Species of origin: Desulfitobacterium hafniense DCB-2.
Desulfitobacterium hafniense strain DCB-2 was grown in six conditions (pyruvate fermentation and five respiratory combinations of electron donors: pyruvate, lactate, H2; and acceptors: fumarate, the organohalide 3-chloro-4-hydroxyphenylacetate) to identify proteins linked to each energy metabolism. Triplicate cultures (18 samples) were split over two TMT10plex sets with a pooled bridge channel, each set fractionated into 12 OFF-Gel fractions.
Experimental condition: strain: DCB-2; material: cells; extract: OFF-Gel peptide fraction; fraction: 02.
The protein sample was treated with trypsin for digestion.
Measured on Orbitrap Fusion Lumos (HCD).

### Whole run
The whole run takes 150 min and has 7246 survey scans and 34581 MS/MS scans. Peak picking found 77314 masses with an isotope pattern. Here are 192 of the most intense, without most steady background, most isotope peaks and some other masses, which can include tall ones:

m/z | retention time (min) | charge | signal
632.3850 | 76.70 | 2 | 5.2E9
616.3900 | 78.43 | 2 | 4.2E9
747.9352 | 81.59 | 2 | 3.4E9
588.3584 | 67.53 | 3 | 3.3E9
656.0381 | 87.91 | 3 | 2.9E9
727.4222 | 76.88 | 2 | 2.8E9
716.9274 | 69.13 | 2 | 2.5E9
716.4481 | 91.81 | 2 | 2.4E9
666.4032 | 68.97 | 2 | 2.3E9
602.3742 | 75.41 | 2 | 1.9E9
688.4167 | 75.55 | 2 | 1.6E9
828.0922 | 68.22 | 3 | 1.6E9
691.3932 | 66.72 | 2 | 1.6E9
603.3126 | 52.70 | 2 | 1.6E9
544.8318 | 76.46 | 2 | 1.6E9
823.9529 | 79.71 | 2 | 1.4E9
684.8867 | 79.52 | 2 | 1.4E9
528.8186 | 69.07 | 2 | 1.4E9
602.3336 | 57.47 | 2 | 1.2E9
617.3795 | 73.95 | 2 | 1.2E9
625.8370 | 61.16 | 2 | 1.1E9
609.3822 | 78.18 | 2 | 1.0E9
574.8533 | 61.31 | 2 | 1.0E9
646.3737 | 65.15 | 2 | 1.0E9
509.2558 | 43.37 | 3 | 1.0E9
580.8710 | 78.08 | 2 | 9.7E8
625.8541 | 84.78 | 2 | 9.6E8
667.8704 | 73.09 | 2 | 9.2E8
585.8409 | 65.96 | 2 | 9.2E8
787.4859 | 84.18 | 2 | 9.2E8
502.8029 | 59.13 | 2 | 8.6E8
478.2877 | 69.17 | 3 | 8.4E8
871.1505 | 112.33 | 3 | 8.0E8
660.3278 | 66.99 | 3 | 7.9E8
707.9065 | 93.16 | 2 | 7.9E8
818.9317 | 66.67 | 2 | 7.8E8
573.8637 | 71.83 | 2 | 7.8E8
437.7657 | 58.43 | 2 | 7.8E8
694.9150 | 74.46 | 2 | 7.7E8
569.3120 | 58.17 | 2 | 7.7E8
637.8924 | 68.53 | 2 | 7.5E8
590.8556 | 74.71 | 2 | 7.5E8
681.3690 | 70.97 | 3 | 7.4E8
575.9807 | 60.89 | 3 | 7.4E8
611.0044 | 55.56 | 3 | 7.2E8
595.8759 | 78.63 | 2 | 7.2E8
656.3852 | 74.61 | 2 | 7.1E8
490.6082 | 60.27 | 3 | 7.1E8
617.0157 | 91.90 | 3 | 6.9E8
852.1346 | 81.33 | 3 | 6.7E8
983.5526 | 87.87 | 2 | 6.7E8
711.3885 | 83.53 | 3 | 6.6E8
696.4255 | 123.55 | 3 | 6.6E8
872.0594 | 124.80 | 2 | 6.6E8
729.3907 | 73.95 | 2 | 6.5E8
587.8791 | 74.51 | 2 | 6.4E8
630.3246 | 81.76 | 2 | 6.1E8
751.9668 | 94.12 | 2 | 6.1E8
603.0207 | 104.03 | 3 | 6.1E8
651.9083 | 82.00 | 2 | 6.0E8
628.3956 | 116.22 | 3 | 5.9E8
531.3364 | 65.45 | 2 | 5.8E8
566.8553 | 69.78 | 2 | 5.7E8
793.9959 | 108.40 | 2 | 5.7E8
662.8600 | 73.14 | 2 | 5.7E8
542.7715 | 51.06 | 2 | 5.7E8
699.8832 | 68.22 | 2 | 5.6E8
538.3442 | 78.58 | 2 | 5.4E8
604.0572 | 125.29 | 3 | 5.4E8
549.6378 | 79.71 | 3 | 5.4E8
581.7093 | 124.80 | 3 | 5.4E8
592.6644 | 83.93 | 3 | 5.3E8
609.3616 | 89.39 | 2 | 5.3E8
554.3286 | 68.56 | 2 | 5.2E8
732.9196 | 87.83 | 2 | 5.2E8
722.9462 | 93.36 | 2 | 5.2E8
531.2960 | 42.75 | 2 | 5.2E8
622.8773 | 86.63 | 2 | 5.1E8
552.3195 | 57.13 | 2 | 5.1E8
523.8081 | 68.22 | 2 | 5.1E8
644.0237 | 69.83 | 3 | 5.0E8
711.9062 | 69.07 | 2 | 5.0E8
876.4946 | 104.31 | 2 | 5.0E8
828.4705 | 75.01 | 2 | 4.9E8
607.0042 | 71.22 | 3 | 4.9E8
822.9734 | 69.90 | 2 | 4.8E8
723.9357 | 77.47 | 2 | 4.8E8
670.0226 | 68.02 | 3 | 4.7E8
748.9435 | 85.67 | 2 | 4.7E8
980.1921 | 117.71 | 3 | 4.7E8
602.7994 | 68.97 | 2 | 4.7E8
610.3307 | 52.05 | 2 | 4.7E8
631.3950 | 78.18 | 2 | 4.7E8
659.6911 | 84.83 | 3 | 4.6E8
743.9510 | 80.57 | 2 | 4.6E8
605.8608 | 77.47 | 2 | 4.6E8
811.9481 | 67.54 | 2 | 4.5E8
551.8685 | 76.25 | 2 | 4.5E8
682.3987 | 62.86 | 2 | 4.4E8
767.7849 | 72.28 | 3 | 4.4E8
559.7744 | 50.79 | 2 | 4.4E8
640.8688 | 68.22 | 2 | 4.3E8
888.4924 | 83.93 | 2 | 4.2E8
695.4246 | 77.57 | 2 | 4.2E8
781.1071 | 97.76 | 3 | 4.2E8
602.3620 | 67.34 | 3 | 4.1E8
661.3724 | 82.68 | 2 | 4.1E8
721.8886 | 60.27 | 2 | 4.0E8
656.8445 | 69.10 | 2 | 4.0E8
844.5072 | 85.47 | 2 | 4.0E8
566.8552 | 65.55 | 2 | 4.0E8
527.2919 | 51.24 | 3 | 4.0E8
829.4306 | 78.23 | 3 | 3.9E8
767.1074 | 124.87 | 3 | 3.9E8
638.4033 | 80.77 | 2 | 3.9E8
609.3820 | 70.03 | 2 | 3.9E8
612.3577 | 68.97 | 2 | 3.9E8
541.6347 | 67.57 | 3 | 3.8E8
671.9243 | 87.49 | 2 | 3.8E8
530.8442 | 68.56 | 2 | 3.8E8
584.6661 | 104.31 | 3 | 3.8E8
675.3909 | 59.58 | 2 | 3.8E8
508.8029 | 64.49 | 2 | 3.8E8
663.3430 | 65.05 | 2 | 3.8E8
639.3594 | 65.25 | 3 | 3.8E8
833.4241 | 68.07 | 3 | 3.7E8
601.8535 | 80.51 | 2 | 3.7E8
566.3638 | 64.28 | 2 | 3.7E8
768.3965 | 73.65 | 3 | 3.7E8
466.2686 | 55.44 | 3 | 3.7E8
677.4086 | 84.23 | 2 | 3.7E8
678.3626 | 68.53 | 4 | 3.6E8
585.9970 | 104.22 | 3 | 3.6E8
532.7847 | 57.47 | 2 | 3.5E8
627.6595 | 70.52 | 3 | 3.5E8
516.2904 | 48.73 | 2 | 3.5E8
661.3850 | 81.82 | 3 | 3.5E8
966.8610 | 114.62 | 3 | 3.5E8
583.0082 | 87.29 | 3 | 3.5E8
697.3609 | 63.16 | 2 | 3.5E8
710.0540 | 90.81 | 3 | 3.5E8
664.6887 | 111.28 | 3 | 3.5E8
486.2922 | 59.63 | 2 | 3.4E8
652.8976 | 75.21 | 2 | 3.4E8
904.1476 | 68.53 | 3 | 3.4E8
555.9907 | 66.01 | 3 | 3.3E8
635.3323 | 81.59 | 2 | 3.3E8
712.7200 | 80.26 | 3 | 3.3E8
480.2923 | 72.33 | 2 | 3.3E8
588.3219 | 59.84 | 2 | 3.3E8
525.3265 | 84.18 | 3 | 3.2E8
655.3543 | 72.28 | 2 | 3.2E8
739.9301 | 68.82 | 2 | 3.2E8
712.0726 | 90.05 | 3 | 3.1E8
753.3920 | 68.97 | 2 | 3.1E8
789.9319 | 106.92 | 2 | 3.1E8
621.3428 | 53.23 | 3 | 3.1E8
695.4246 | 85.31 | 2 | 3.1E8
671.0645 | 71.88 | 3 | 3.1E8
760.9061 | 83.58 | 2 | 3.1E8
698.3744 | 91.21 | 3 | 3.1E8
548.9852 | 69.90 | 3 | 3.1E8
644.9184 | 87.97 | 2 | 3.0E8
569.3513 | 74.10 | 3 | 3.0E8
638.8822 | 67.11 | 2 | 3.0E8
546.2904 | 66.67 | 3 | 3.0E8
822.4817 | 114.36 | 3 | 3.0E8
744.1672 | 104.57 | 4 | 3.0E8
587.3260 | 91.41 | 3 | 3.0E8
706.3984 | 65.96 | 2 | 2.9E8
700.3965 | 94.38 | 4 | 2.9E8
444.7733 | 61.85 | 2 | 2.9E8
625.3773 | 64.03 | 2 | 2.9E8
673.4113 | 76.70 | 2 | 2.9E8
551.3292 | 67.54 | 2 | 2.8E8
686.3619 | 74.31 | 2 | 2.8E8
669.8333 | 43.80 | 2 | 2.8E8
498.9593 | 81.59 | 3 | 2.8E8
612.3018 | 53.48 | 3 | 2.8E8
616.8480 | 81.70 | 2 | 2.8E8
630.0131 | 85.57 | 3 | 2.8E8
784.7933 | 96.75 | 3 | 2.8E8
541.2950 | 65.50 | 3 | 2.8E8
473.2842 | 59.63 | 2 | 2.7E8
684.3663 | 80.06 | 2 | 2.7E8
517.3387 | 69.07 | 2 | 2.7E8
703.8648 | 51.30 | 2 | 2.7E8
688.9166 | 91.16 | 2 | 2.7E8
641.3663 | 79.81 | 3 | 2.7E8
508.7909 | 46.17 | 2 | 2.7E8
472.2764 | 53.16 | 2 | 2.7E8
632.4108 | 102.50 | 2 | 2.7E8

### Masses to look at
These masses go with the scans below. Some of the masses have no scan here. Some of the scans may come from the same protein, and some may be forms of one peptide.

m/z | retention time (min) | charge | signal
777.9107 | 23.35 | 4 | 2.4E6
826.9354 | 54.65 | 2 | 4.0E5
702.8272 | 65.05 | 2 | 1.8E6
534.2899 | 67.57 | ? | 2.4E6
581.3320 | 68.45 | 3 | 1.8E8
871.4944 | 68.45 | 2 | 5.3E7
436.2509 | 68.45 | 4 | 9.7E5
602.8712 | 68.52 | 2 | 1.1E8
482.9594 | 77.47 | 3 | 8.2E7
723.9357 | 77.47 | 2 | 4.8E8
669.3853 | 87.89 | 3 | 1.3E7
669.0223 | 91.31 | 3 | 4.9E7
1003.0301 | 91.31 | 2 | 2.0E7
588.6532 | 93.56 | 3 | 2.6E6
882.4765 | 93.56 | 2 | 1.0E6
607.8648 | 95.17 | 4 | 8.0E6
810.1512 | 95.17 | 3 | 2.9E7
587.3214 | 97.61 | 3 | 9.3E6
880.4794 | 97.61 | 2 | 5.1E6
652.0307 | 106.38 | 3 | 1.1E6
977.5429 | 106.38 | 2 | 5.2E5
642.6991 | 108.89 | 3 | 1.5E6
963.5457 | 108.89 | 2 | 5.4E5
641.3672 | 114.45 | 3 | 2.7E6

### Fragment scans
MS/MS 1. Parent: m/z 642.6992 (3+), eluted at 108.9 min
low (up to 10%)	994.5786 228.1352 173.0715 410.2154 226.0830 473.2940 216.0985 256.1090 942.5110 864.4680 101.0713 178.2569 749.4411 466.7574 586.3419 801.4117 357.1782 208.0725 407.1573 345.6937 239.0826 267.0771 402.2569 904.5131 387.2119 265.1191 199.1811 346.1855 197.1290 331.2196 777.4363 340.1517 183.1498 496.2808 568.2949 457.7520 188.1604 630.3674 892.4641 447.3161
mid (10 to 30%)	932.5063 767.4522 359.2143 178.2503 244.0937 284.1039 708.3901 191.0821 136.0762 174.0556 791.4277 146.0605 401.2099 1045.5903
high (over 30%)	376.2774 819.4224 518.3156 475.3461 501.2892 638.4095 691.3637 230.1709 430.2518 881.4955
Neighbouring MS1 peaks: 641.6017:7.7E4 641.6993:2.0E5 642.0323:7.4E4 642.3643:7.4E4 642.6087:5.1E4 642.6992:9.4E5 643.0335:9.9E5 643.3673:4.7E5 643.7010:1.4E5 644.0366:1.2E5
Fragment assignments:
mz,ion
376.2774,y1 +K(+229.16)
475.3461,y2 +V
638.4095,y3 +Y
767.4522,y4 +E
881.4955,y5 +N
994.5786,y6 +L
359.2143,b1 +(+229.16)-E
430.2518,b2 +A
501.2892,b3 +A
691.3637,b4 +W(+3.99)
819.4224,b5 +Q
932.5063,b6 +L
1045.5903,b7 +L
749.4411,y4-18
864.4680,y5-17
801.4117,b5-18
331.2196,a1
402.2569,a2
473.2940,a3
791.4277,a5
904.5131,a6
216.0985,int. NE-28
226.0830,int. NE-18
228.1352,int. LN
244.0937,int. NE
357.1782,int. LNE
407.1573,int. NEY
101.0713,Imm-Q
136.0762,Imm-Y
230.1709,intact tag
Match: (+229.16)-EAAW(+3.99)QLLNEYVK(+229.16)
Match confidence: good
Could also be: nothing close
From: Metal dependent phosphohydrolase (Dhaf_4580, B8FWT3)

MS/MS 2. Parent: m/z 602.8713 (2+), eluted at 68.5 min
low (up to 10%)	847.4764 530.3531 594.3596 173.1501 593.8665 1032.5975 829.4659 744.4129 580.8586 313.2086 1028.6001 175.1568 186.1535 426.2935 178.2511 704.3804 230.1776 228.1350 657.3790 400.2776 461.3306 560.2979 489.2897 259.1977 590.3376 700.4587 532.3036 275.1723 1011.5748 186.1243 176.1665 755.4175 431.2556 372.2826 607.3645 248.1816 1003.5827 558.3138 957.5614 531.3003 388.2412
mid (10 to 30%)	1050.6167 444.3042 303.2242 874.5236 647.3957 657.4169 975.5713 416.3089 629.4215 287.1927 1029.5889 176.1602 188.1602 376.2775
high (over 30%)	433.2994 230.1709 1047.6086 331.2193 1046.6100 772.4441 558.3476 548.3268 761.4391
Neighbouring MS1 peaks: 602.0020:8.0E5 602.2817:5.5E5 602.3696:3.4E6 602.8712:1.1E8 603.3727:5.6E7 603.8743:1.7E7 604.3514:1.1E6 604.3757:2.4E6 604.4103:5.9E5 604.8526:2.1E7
Fragment assignments:
mz,ion
376.2775,y1 +K(+229.16)
433.2994,y2 +G
548.3268,y3 +D
647.3957,y4 +V
761.4391,y5 +N
874.5236,y6 +I
331.2193,b1 +(+229.16)-T
444.3042,b2 +I
558.3476,b3 +N
657.4169,b4 +V
772.4441,b5 +D
829.4659,b6 +G
531.3003,y3-17
744.4129,y5-17
426.2935,b2-18
755.4175,b5-17
303.2242,a1
416.3089,a2
530.3531,a3
629.4215,a4
593.8665,precursor-18^2
594.3596,precursor-17^2
228.1350,int. IN
230.1709,intact tag
Match: (+229.16)-TINVDGK(+229.16)
Match confidence: firm
Could also be: nothing close
From: Large ribosomal subunit protein uL23 (rplW, B8G1W8)

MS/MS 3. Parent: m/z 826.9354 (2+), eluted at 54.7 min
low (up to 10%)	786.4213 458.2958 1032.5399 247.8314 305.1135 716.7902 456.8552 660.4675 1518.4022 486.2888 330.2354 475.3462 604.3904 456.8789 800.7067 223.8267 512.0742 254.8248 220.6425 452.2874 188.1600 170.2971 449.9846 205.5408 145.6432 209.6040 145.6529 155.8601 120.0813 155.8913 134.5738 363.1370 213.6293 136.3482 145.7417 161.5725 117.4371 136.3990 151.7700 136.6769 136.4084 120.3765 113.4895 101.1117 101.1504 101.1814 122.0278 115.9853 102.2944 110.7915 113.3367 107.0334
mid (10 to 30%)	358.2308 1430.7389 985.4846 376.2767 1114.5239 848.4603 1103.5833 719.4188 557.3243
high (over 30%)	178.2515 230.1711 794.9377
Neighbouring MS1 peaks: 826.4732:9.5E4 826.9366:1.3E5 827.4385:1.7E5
Fragment assignments:
mz,ion
376.2767,y1 +K(+229.16)
475.3462,y2 +V
604.3904,y3 +E
719.4188,y4 +D
848.4603,y5 +E
358.2308,b1 +(+229.16)-Q
486.2888,b2 +Q
557.3243,b3 +A
1032.5399,y7-64
1103.5833,y8-64
985.4846,b7-64
1114.5239,b8-64
330.2354,a1
458.2958,a2
794.9377,precursor-64^2
230.1711,intact tag
Match: (+229.16)-QQAM(+15.99)TEDEVK(+229.16)
Match confidence: firm
Could also be: nothing close
From: peptidylprolyl isomerase (Dhaf_0132, B8FZB8)

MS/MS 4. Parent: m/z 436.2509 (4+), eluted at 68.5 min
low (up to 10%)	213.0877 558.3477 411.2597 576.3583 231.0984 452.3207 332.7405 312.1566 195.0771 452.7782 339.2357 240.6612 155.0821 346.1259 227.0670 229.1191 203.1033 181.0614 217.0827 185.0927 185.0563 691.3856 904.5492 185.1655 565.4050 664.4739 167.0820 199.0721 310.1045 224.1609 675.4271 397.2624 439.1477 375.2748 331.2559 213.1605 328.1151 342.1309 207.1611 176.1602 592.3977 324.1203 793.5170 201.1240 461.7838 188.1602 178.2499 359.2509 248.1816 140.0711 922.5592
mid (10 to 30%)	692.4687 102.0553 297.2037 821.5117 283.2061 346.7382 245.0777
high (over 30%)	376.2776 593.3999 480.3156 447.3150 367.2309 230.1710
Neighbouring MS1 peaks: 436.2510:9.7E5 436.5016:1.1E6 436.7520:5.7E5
Fragment assignments:
mz,ion
376.2776,y1 +K(+229.16)
447.3150,y2 +A
224.1609,y2^2
576.3583,y3 +E
691.3856,y4 +D
367.2309,b1 +(+229.16)-H
480.3156,b2 +I
240.6612,b2^2
593.3999,b3 +L
297.2037,b3^2
692.4687,b4 +V
346.7382,b4^2
821.5117,b5 +E
411.2597,b5^2
922.5592,b6 +T
461.7838,b6^2
359.2509,y1-17
558.3477,y3-18
904.5492,b6-18
452.7782,b6-18^2
339.2357,a1
452.3207,a2
565.4050,a3
664.4739,a4
793.5170,a5
185.1655,int. LV-28
201.1240,int. VE-28
203.1033,int. ET-28
213.0877,int. ET-18
213.1605,int. LV
217.0827,int. ED-28
227.0670,int. ED-18
229.1191,int. VE
231.0984,int. ET
245.0777,int. ED
328.1151,int. TED-18
346.1259,int. TED
102.0553,Imm-E
230.1710,intact tag
Match: (+229.16)-HILVETEDEAK(+229.16)
Match confidence: firm
Could also be: nothing close
From: peptidylprolyl isomerase (Dhaf_0132, B8FZB8)

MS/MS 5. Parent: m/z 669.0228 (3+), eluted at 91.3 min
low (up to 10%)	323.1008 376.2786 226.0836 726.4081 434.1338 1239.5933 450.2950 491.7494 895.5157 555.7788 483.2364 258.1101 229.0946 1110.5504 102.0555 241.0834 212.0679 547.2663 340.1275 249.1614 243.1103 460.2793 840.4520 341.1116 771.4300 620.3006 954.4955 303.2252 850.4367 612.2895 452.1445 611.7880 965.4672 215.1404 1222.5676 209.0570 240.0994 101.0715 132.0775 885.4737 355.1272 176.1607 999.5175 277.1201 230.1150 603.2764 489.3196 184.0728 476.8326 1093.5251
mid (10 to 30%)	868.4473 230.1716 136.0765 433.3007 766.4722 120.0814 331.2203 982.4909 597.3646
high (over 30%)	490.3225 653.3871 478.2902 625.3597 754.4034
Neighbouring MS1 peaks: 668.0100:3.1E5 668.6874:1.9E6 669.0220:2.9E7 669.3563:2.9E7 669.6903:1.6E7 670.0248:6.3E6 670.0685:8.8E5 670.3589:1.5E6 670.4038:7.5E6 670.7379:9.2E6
Fragment assignments:
mz,ion
376.2786,y1 +K(+229.16)
433.3007,y2 +G
490.3225,y3 +G
653.3871,y4 +Y
766.4722,y5 +L
895.5157,y6 +E
331.2203,b1 +(+229.16)-T
478.2902,b2 +F
625.3597,b3 +F
754.4034,b4 +E
868.4473,b5 +N
982.4909,b6 +N
1110.5504,b7 +Q
1239.5933,b8 +E
460.2793,b2-18
850.4367,b5-18
965.4672,b6-17
1093.5251,b7-17
1222.5676,b8-17
303.2252,a1
450.2950,a2
597.3646,a3
726.4081,a4
840.4520,a5
954.4955,a6
229.0946,int. NN
230.1150,int. QE-28
240.0994,int. QE-18
243.1103,int. NQ
258.1101,int. QE
277.1201,int. FE
101.0715,Imm-Q
102.0555,Imm-E
120.0814,Imm-F
136.0765,Imm-Y
230.1716,intact tag
Match: (+229.16)-TFFENNQELYGGK(+229.16)
Match confidence: firm
Could also be: nothing close
From: peptidylprolyl isomerase (Dhaf_0132, B8FZB8)

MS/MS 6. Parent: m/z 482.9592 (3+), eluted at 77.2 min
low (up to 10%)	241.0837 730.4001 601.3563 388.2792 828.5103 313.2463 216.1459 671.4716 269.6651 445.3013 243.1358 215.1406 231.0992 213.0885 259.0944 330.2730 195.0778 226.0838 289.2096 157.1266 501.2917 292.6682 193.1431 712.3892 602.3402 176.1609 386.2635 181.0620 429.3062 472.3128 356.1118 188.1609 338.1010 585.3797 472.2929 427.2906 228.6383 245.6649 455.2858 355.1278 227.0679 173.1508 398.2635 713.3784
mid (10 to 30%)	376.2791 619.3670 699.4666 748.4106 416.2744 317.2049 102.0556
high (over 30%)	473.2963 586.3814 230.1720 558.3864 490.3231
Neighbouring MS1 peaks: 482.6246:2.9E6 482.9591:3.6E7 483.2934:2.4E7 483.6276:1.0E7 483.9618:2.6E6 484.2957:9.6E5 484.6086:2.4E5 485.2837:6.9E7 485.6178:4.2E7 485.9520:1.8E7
Fragment assignments:
mz,ion
376.2791,y1 +K(+229.16)
490.3231,y2 +N
245.6649,y2^2
619.3670,y3 +E
748.4106,y4 +E
317.2049,b1 +(+229.16)-S
416.2744,b2 +V
473.2963,b3 +G
586.3814,b4 +L
699.4666,b5 +I
828.5103,b6 +E
472.3128,y2-18
601.3563,y3-18
602.3402,y3-17
730.4001,y4-18
398.2635,b2-18
455.2858,b3-18
289.2096,a1
388.2792,a2
445.3013,a3
558.3864,a4
671.4716,a5
215.1406,int. IE-28
231.0992,int. EE-28
241.0837,int. EE-18
243.1358,int. IE
259.0944,int. EE
102.0556,Imm-E
230.1720,intact tag
Match: (+229.16)-SVGLIEENK(+229.16)
Match confidence: firm
Could also be: nothing close
From: Large ribosomal subunit protein uL23 (rplW, B8G1W8)

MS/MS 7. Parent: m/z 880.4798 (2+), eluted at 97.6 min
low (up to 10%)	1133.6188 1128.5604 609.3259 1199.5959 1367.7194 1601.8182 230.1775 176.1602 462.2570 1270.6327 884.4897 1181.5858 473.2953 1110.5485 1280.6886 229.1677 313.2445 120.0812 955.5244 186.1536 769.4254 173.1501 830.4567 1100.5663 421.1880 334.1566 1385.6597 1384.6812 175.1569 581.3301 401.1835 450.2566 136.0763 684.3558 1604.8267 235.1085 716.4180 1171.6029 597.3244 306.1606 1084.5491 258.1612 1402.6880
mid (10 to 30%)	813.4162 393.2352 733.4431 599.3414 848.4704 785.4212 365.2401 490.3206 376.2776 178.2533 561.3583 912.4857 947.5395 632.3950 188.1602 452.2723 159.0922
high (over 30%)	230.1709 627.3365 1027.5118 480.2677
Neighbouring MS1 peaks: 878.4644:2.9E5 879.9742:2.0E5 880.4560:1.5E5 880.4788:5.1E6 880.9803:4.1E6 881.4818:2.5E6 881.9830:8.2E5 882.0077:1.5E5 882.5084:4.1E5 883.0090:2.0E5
Fragment assignments:
mz,ion
376.2776,y1 +K(+229.16)
490.3206,y2 +N
561.3583,y3 +A
632.3950,y4 +A
733.4431,y5 +T
848.4704,y6 +D
947.5395,y7 +V
1133.6188,y8 +W
1280.6886,y9 +F
1367.7194,y10 +S
393.2352,b1 +(+229.16)-Y
480.2677,b2 +S
627.3365,b3 +F
813.4162,b4 +W
912.4857,b5 +V
1027.5118,b6 +D
1128.5604,b7 +T
1199.5959,b8 +A
1270.6327,b9 +A
1384.6812,b10 +N
473.2953,y2-17
716.4180,y5-17
830.4567,y6-18
462.2570,b2-18
609.3259,b3-18
1110.5485,b7-18
1181.5858,b8-18
365.2401,a1
452.2723,a2
599.3414,a3
785.4212,a4
884.4897,a5
1100.5663,a7
1171.6029,a8
235.1085,int. SF
306.1606,int. FW-28
334.1566,int. FW
401.1835,int. WVD
421.1880,int. SFW
120.0812,Imm-F
136.0763,Imm-Y
159.0922,Imm-W
230.1709,intact tag
Match: (+229.16)-YSFWVDTAANK(+229.16)
Match confidence: firm
Could also be: nothing close
From: Large ribosomal subunit protein uL23 (rplW, B8G1W8)

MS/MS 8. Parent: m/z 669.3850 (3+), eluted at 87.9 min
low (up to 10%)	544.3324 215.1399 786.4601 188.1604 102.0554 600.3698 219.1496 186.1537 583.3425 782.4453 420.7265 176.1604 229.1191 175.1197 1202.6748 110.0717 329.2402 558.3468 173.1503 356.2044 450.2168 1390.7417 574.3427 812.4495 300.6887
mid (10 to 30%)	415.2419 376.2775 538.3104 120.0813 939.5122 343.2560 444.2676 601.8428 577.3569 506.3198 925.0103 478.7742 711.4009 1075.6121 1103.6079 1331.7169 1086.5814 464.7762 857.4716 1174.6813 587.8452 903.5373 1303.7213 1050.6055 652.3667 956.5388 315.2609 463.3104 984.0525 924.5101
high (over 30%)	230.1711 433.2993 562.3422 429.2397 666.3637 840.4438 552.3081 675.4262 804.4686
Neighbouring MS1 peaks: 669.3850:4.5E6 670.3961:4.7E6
Fragment assignments:
mz,ion
376.2775,y1 +K(+229.16)
433.2993,y2 +G
562.3422,y3 +E
675.4262,y4 +L
804.4686,y5 +E
903.5373,y6 +V
1050.6055,y7 +F
329.2402,b1 +(+229.16)-V
444.2676,b2 +D
600.3698,b3 +R
300.6887,b3^2
857.4716,b5 +QE
429.2397,b5^2
956.5388,b6 +V
478.7742,b6^2
1103.6079,b7 +F
552.3081,b7^2
1202.6748,b8 +V
601.8428,b8^2
1331.7169,b9 +E
666.3637,b9^2
544.3324,y3-18
786.4601,y5-18
583.3425,b3-17
711.4009,b4-17
356.2044,b4-17^2
840.4438,b5-17
420.7265,b5-17^2
939.5122,b6-17
1086.5814,b7-17
1075.6121,a7
1174.6813,a8
1303.7213,a9
229.1191,int. EV
102.0554,Imm-E
120.0813,Imm-F
230.1711,intact tag
Match: (+229.16)-VDRQEVFVELEGK(+229.16)
Match confidence: firm
Could also be: nothing close
From: Anti-sigma factor antagonist (Dhaf_4431, B8FVN4)

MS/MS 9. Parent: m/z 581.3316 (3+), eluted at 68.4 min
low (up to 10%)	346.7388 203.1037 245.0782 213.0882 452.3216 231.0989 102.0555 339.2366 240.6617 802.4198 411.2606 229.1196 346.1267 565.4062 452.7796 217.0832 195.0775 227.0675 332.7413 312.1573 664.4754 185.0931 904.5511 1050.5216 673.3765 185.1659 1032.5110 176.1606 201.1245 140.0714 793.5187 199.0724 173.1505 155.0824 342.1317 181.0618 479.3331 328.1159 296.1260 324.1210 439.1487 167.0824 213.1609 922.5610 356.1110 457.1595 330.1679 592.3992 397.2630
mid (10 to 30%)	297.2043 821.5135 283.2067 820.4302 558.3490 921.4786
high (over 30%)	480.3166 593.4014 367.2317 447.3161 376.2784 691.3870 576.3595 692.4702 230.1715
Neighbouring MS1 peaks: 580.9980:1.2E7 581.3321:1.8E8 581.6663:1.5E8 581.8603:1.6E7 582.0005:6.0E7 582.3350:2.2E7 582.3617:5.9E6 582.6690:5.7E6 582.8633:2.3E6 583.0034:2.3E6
Same neutral mass as scan 4, in a different charge state and at about the same time. Recurring here: that scan's b4^2, b5, b5^2, b6, y1, y2, y3 and y4.
Fragment assignments:
mz,ion
376.2784,y1 +K(+229.16)
447.3161,y2 +A
576.3595,y3 +E
691.3870,y4 +D
820.4302,y5 +E
921.4786,y6 +T
1050.5216,y7 +E
367.2317,b1 +(+229.16)-H
480.3166,b2 +I
240.6617,b2^2
593.4014,b3 +L
297.2043,b3^2
692.4702,b4 +V
346.7388,b4^2
821.5135,b5 +E
411.2606,b5^2
922.5610,b6 +T
558.3490,y3-18
673.3765,y4-18
802.4198,y5-18
1032.5110,y7-18
904.5511,b6-18
452.7796,b6-18^2
339.2366,a1
452.3216,a2
565.4062,a3
664.4754,a4
793.5187,a5
185.1659,int. LV-28
201.1245,int. VE-28
203.1037,int. ET-28
213.0882,int. ET-18
213.1609,int. LV
217.0832,int. ED-28
227.0675,int. ED-18
229.1196,int. VE
231.0989,int. ET
245.0782,int. ED
312.1573,int. VET-18
328.1159,int. TED-18
330.1679,int. VET
346.1267,int. TED
102.0555,Imm-E
230.1715,intact tag
Match: (+229.16)-HILVETEDEAK(+229.16)
Match confidence: firm
Could also be: nothing close
From: peptidylprolyl isomerase (Dhaf_0132, B8FZB8)

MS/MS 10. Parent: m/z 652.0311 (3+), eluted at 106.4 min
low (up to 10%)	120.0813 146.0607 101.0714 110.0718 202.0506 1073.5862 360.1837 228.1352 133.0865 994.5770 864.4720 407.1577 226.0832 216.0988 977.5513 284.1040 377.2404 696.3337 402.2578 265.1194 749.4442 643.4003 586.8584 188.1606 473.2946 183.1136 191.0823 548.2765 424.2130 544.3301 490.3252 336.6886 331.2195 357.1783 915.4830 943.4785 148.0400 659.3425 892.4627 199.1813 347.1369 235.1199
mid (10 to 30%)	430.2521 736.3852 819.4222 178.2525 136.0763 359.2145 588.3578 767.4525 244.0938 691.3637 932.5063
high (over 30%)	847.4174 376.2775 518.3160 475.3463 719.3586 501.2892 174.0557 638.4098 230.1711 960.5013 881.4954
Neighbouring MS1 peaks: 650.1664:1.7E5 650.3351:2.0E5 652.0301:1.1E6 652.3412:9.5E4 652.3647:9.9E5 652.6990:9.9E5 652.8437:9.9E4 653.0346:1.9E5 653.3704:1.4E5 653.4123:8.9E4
Relative to scan 1, the neutral mass is about 28.00 Da heavier. Recurring here: scan 1's b2, b3, y1, y2, y3, y4, y5 and y6. Moved by the same mass: scan 1's b4 to 719.3586, b5 to 847.4174, b6 to 960.5013, b7 to 1073.5862.
Fragment assignments:
mz,ion
376.2775,y1 +K(+229.16)
475.3463,y2 +V
638.4098,y3 +Y
767.4525,y4 +E
881.4954,y5 +N
994.5770,y6 +L
359.2145,b1 +(+229.16)-E
430.2521,b2 +A
501.2892,b3 +A
719.3586,b4 +W(+31.99)
847.4174,b5 +Q
960.5013,b6 +L
1073.5862,b7 +L
749.4442,y4-18
864.4720,y5-17
977.5513,y6-17
943.4785,b6-17
331.2195,a1
402.2578,a2
473.2946,a3
691.3637,a4
819.4222,a5
932.5063,a6
216.0988,int. NE-28
226.0832,int. NE-18
228.1352,int. LN
244.0938,int. NE
347.1369,int. W(+31.99)Q
357.1783,int. LNE
407.1577,int. NEY
101.0714,Imm-Q
136.0763,Imm-Y
230.1711,intact tag
Match: (+229.16)-EAAW(+31.99)QLLNEYVK(+229.16)
Match confidence: good
Could also be: nothing close
From: Metal dependent phosphohydrolase (Dhaf_4580, B8FWT3)

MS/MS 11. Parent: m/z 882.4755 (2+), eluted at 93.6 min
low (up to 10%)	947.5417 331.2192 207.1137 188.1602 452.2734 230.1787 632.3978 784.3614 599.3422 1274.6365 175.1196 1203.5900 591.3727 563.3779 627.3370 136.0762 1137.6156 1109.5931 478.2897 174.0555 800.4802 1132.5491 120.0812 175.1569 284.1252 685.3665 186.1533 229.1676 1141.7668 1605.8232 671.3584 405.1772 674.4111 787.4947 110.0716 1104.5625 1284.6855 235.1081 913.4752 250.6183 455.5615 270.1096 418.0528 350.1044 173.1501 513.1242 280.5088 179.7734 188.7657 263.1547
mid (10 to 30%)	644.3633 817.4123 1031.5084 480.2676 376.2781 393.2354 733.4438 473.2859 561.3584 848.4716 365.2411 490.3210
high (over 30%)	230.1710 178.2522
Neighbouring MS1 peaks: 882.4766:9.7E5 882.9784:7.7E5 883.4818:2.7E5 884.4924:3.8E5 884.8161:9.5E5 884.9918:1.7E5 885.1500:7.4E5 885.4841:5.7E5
Relative to scan 7, the neutral mass is about 3.99 Da heavier. Recurring here: scan 7's b3, y1, y2, y3, y4, y5, y6 and y7. Moved by the same mass: scan 7's b4 to 817.4123, b6 to 1031.5084, b7 to 1132.5491, b8 to 1203.5900, b9 to 1274.6365.
Fragment assignments:
mz,ion
376.2781,y1 +K(+229.16)
490.3210,y2 +N
561.3584,y3 +A
632.3978,y4 +A
733.4438,y5 +T
848.4716,y6 +D
947.5417,y7 +V
1137.6156,y8 +W(+3.99)
1284.6855,y9 +F
393.2354,b1 +(+229.16)-Y
480.2676,b2 +S
627.3370,b3 +F
817.4123,b4 +W(+3.99)
1031.5084,b6 +VD
1132.5491,b7 +T
1203.5900,b8 +A
1274.6365,b9 +A
365.2411,a1
452.2734,a2
599.3422,a3
1104.5625,a7
207.1137,int. SF-28
235.1081,int. SF
405.1772,int. W(+3.99)VD
120.0812,Imm-F
136.0762,Imm-Y
230.1710,intact tag
Match: (+229.16)-YSFW(+3.99)VDTAANK(+229.16)
Match confidence: good
Could also be: nothing close
From: Large ribosomal subunit protein uL23 (rplW, B8G1W8)

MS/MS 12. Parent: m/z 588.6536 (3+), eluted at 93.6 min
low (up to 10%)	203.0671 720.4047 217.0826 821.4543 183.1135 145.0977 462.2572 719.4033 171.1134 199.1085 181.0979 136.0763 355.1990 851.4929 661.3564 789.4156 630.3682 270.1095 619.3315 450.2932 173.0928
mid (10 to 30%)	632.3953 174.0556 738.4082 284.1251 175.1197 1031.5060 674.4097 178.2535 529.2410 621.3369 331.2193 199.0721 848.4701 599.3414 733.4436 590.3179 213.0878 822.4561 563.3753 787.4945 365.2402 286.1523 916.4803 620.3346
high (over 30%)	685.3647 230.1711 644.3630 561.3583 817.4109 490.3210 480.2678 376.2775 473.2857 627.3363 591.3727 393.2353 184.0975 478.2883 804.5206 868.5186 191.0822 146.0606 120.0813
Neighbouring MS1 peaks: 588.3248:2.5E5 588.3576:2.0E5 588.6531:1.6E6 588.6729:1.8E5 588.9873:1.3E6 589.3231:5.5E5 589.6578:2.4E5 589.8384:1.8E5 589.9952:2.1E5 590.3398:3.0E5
The same neutral mass as scan 11, in a different charge state and at about the same time. Shared peaks include scan 11's b4, b6, y1, y2, y3, y4, y5 and y6.
Fragment assignments:
mz,ion
376.2775,y1 +K(+229.16)
490.3210,y2 +N
561.3583,y3 +A
632.3953,y4 +A
733.4436,y5 +T
848.4701,y6 +D
393.2353,b1 +(+229.16)-Y
480.2678,b2 +S
627.3363,b3 +F
817.4109,b4 +W(+3.99)
916.4803,b5 +V
1031.5060,b6 +D
462.2572,b2-18
365.2402,a1
599.3414,a3
789.4156,a4
120.0813,Imm-F
136.0763,Imm-Y
230.1711,intact tag
Match: (+229.16)-YSFW(+3.99)VDTAANK(+229.16)
Match confidence: good
Could also be: nothing close
From: Large ribosomal subunit protein uL23 (rplW, B8G1W8)

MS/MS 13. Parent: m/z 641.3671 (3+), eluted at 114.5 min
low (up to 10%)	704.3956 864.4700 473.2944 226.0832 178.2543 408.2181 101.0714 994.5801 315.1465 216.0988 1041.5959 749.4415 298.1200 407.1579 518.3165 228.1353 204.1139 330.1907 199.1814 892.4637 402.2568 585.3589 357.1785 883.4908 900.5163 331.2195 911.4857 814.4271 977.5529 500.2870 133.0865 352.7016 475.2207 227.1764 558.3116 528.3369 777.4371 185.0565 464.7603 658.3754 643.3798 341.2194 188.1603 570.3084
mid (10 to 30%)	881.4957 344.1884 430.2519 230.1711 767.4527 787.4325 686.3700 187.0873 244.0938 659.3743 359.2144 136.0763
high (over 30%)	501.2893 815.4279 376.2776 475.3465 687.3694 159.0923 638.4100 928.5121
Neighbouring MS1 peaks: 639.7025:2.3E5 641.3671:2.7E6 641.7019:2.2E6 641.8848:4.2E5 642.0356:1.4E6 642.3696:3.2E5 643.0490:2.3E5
Against scan 1, the neutral mass is about 4.00 Da lighter. Recurring here: scan 1's b2, b3, y1, y2, y3, y4, y5 and y6. Shifted by that mass: scan 1's b4 to 687.3694, b5 to 815.4279, b6 to 928.5121, b7 to 1041.5959.
Fragment assignments:
mz,ion
376.2776,y1 +K(+229.16)
475.3465,y2 +V
638.4100,y3 +Y
767.4527,y4 +E
881.4957,y5 +N
994.5801,y6 +L
359.2144,b1 +(+229.16)-E
430.2519,b2 +A
501.2893,b3 +A
687.3694,b4 +W
815.4279,b5 +Q
928.5121,b6 +L
1041.5959,b7 +L
749.4415,y4-18
864.4700,y5-17
977.5529,y6-17
911.4857,b6-17
331.2195,a1
402.2568,a2
473.2944,a3
659.3743,a4
787.4325,a5
900.5163,a6
199.1814,int. LL-28
216.0988,int. NE-28
226.0832,int. NE-18
227.1764,int. LL
228.1353,int. LN
244.0938,int. NE
315.1465,int. WQ
341.2194,int. LLN
357.1785,int. LNE
407.1579,int. NEY
101.0714,Imm-Q
136.0763,Imm-Y
159.0923,Imm-W
230.1711,intact tag
Match: (+229.16)-EAAWQLLNEYVK(+229.16)
Match confidence: firm
Could also be: nothing close
From: Metal dependent phosphohydrolase (Dhaf_4580, B8FWT3)

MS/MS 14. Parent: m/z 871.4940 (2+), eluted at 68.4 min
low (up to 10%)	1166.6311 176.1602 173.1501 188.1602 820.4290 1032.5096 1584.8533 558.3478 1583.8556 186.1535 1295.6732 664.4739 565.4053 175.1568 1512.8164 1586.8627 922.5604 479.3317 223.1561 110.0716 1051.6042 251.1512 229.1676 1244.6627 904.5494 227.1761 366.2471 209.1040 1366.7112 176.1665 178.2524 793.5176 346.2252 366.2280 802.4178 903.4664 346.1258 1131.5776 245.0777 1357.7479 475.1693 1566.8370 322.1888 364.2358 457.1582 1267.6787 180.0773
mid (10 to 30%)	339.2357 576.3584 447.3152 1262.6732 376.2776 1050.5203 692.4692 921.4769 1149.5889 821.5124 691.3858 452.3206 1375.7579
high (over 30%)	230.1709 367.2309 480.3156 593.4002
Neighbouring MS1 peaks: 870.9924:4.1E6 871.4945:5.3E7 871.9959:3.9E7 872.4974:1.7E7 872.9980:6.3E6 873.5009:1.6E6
Same neutral mass as scan 9, at another charge and at about the same time. Recurring here: that scan's b6, y1, y2, y3, y4, y5, y6 and y7.
Fragment assignments:
mz,ion
376.2776,y1 +K(+229.16)
447.3152,y2 +A
576.3584,y3 +E
691.3858,y4 +D
820.4290,y5 +E
921.4769,y6 +T
1050.5203,y7 +E
1149.5889,y8 +V
1262.6732,y9 +L
1375.7579,y10 +I
367.2309,b1 +(+229.16)-H
480.3156,b2 +I
593.4002,b3 +L
692.4692,b4 +V
821.5124,b5 +E
922.5604,b6 +T
1051.6042,b7 +E
1166.6311,b8 +D
1295.6732,b9 +E
1366.7112,b10 +A
558.3478,y3-18
802.4178,y5-18
903.4664,y6-18
1032.5096,y7-18
1131.5776,y8-18
1244.6627,y9-18
1357.7479,y10-18
904.5494,b6-18
339.2357,a1
452.3206,a2
565.4053,a3
664.4739,a4
793.5176,a5
1267.6787,a9
227.1761,int. IL
245.0777,int. ED
346.1258,int. TED
475.1693,int. ETED
110.0716,Imm-H
230.1709,intact tag
Match: (+229.16)-HILVETEDEAK(+229.16)
Match confidence: firm
Could also be: nothing close
From: peptidylprolyl isomerase (Dhaf_0132, B8FZB8)

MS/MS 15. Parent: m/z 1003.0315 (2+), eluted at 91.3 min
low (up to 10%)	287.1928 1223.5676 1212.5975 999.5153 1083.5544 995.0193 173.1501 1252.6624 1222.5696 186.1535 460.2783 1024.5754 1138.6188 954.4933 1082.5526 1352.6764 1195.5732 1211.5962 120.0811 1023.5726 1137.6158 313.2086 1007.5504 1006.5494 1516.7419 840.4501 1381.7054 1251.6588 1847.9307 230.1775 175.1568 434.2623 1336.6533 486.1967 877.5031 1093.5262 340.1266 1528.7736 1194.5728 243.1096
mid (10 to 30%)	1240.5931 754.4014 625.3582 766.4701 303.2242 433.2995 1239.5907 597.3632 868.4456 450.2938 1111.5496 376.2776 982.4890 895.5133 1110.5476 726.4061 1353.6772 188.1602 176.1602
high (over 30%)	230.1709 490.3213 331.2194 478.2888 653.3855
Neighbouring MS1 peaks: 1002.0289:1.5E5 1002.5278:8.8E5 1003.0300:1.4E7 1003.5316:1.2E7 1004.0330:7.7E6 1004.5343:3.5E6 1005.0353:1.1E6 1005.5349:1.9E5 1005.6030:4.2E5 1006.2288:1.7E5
Same neutral mass as scan 5, in a different charge state and at about the same time. The peaks in common include that scan's b7, b8, y1, y2, y3, y4, y5 and y6.
Fragment assignments:
mz,ion
376.2776,y1 +K(+229.16)
433.2995,y2 +G
490.3213,y3 +G
653.3855,y4 +Y
766.4701,y5 +L
895.5133,y6 +E
1023.5726,y7 +Q
1137.6158,y8 +N
1251.6588,y9 +N
331.2194,b1 +(+229.16)-T
478.2888,b2 +F
625.3582,b3 +F
754.4014,b4 +E
868.4456,b5 +N
982.4890,b6 +N
1110.5476,b7 +Q
1239.5907,b8 +E
1352.6764,b9 +L
877.5031,y6-18
1006.5494,y7-17
460.2783,b2-18
1093.5262,b7-17
1222.5696,b8-17
303.2242,a1
450.2938,a2
597.3632,a3
726.4061,a4
840.4501,a5
954.4933,a6
1082.5526,a7
1211.5962,a8
243.1096,int. NQ
486.1967,int. ENNQ
120.0811,Imm-F
230.1709,intact tag
1007.5504,y7-17+i
1024.5754,y7+i
1083.5544,a7+i
1111.5496,b7+i
1138.6188,y8+i
1223.5676,b8-17+i
Match: (+229.16)-TFFENNQELYGGK(+229.16)
Match confidence: firm
Could also be: nothing close
From: peptidylprolyl isomerase (Dhaf_0132, B8FZB8)

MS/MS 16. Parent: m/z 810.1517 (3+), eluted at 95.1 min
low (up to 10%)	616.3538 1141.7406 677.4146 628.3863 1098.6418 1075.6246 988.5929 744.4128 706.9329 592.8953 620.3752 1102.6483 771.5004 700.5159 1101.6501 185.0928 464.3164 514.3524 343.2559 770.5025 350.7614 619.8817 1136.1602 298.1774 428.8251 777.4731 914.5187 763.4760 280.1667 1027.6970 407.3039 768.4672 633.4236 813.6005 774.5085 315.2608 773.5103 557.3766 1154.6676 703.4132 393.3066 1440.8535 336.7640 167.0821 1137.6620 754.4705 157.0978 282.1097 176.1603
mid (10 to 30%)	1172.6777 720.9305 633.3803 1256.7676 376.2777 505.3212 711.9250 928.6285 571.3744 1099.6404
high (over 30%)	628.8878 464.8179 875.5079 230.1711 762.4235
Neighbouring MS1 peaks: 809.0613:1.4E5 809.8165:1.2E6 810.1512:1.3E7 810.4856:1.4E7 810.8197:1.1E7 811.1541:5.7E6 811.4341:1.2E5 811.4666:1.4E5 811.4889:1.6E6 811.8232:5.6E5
Fragment assignments:
mz,ion
376.2777,y1 +K(+229.16)
505.3212,y2 +E
633.3803,y3 +Q
762.4235,y4 +E
875.5079,y5 +L
988.5929,y6 +I
1075.6246,y7 +S
1172.6777,y8 +P
343.2559,b1 +(+229.16)-L
700.5159,b2 +K(+229.16)
350.7614,b2^2
813.6005,b3 +L
407.3039,b3^2
928.6285,b4 +D
464.8179,b4^2
1027.6970,b5 +V
514.3524,b5^2
1141.7406,b6 +N
571.3744,b6^2
1256.7676,b7 +D
628.8878,b7^2
677.4146,b8^2 +P
1440.8535,b9 +S
720.9305,b9^2
777.4731,b10^2 +I
616.3538,y3-17
744.4128,y4-18
1154.6676,y8-18
619.8817,b7-18^2
620.3752,b7-17^2
711.9250,b9-18^2
768.4672,b10-18^2
315.2608,a1
157.0978,int. PS-28
167.0821,int. PS-18
185.0928,int. PS
280.1667,int. PSI-18
298.1774,int. PSI
230.1711,intact tag
Match: (+229.16)-LK(+229.16)LDVNDPSILEQEK(+229.16)
Match confidence: firm
Could also be: nothing close
From: peptidylprolyl isomerase (Dhaf_0132, B8FZB8)

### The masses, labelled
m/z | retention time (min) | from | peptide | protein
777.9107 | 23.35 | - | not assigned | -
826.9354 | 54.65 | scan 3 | (+229.16)-QQAM(+15.99)TEDEVK(+229.16) | peptidylprolyl isomerase (B8FZB8)
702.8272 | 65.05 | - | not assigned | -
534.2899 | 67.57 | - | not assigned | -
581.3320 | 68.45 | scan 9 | (+229.16)-HILVETEDEAK(+229.16) | peptidylprolyl isomerase (B8FZB8)
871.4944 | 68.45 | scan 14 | (+229.16)-HILVETEDEAK(+229.16) | peptidylprolyl isomerase (B8FZB8)
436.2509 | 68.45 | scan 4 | (+229.16)-HILVETEDEAK(+229.16) | peptidylprolyl isomerase (B8FZB8)
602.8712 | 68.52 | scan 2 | (+229.16)-TINVDGK(+229.16) | rplW
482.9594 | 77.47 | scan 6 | (+229.16)-SVGLIEENK(+229.16) | rplW
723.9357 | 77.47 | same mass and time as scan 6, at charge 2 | (+229.16)-SVGLIEENK(+229.16) | rplW
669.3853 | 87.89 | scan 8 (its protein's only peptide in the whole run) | (+229.16)-VDRQEVFVELEGK(+229.16) | Anti-sigma factor antagonist (B8FVN4) (rests on one peptide)
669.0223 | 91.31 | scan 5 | (+229.16)-TFFENNQELYGGK(+229.16) | peptidylprolyl isomerase (B8FZB8)
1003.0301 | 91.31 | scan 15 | (+229.16)-TFFENNQELYGGK(+229.16) | peptidylprolyl isomerase (B8FZB8)
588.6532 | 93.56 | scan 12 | (+229.16)-YSFW(+3.99)VDTAANK(+229.16) | rplW
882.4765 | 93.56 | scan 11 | (+229.16)-YSFW(+3.99)VDTAANK(+229.16) | rplW
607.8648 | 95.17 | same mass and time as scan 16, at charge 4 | (+229.16)-LK(+229.16)LDVNDPSILEQEK(+229.16) | peptidylprolyl isomerase (B8FZB8)
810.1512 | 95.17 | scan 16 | (+229.16)-LK(+229.16)LDVNDPSILEQEK(+229.16) | peptidylprolyl isomerase (B8FZB8)
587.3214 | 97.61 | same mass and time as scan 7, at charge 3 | (+229.16)-YSFWVDTAANK(+229.16) | rplW
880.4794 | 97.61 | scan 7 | (+229.16)-YSFWVDTAANK(+229.16) | rplW
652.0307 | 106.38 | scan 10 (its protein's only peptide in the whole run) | (+229.16)-EAAW(+31.99)QLLNEYVK(+229.16) | Metal dependent phosphohydrolase (B8FWT3) (rests on one peptide)
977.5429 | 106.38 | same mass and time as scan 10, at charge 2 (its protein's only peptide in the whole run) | (+229.16)-EAAW(+31.99)QLLNEYVK(+229.16) | Metal dependent phosphohydrolase (B8FWT3) (rests on one peptide)
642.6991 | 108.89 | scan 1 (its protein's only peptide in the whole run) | (+229.16)-EAAW(+3.99)QLLNEYVK(+229.16) | Metal dependent phosphohydrolase (B8FWT3) (rests on one peptide)
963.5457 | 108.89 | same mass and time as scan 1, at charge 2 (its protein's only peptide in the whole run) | (+229.16)-EAAW(+3.99)QLLNEYVK(+229.16) | Metal dependent phosphohydrolase (B8FWT3) (rests on one peptide)
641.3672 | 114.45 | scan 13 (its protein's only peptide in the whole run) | (+229.16)-EAAWQLLNEYVK(+229.16) | Metal dependent phosphohydrolase (B8FWT3) (rests on one peptide)

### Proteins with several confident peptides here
- Scans 2, 6, 7, 11 and 12: 3 peptides of Large ribosomal subunit protein uL23 (rplW, B8G1W8). These scans cover residues 17-36 and 56-62 of its 95 residues.
- Scans 3, 4, 5, 9, 14, 15 and 16: 4 peptides of peptidylprolyl isomerase (Dhaf_0132, B8FZB8). These scans cover residues 94-108, 126-135, 157-169 and 177-187 of its 315 residues.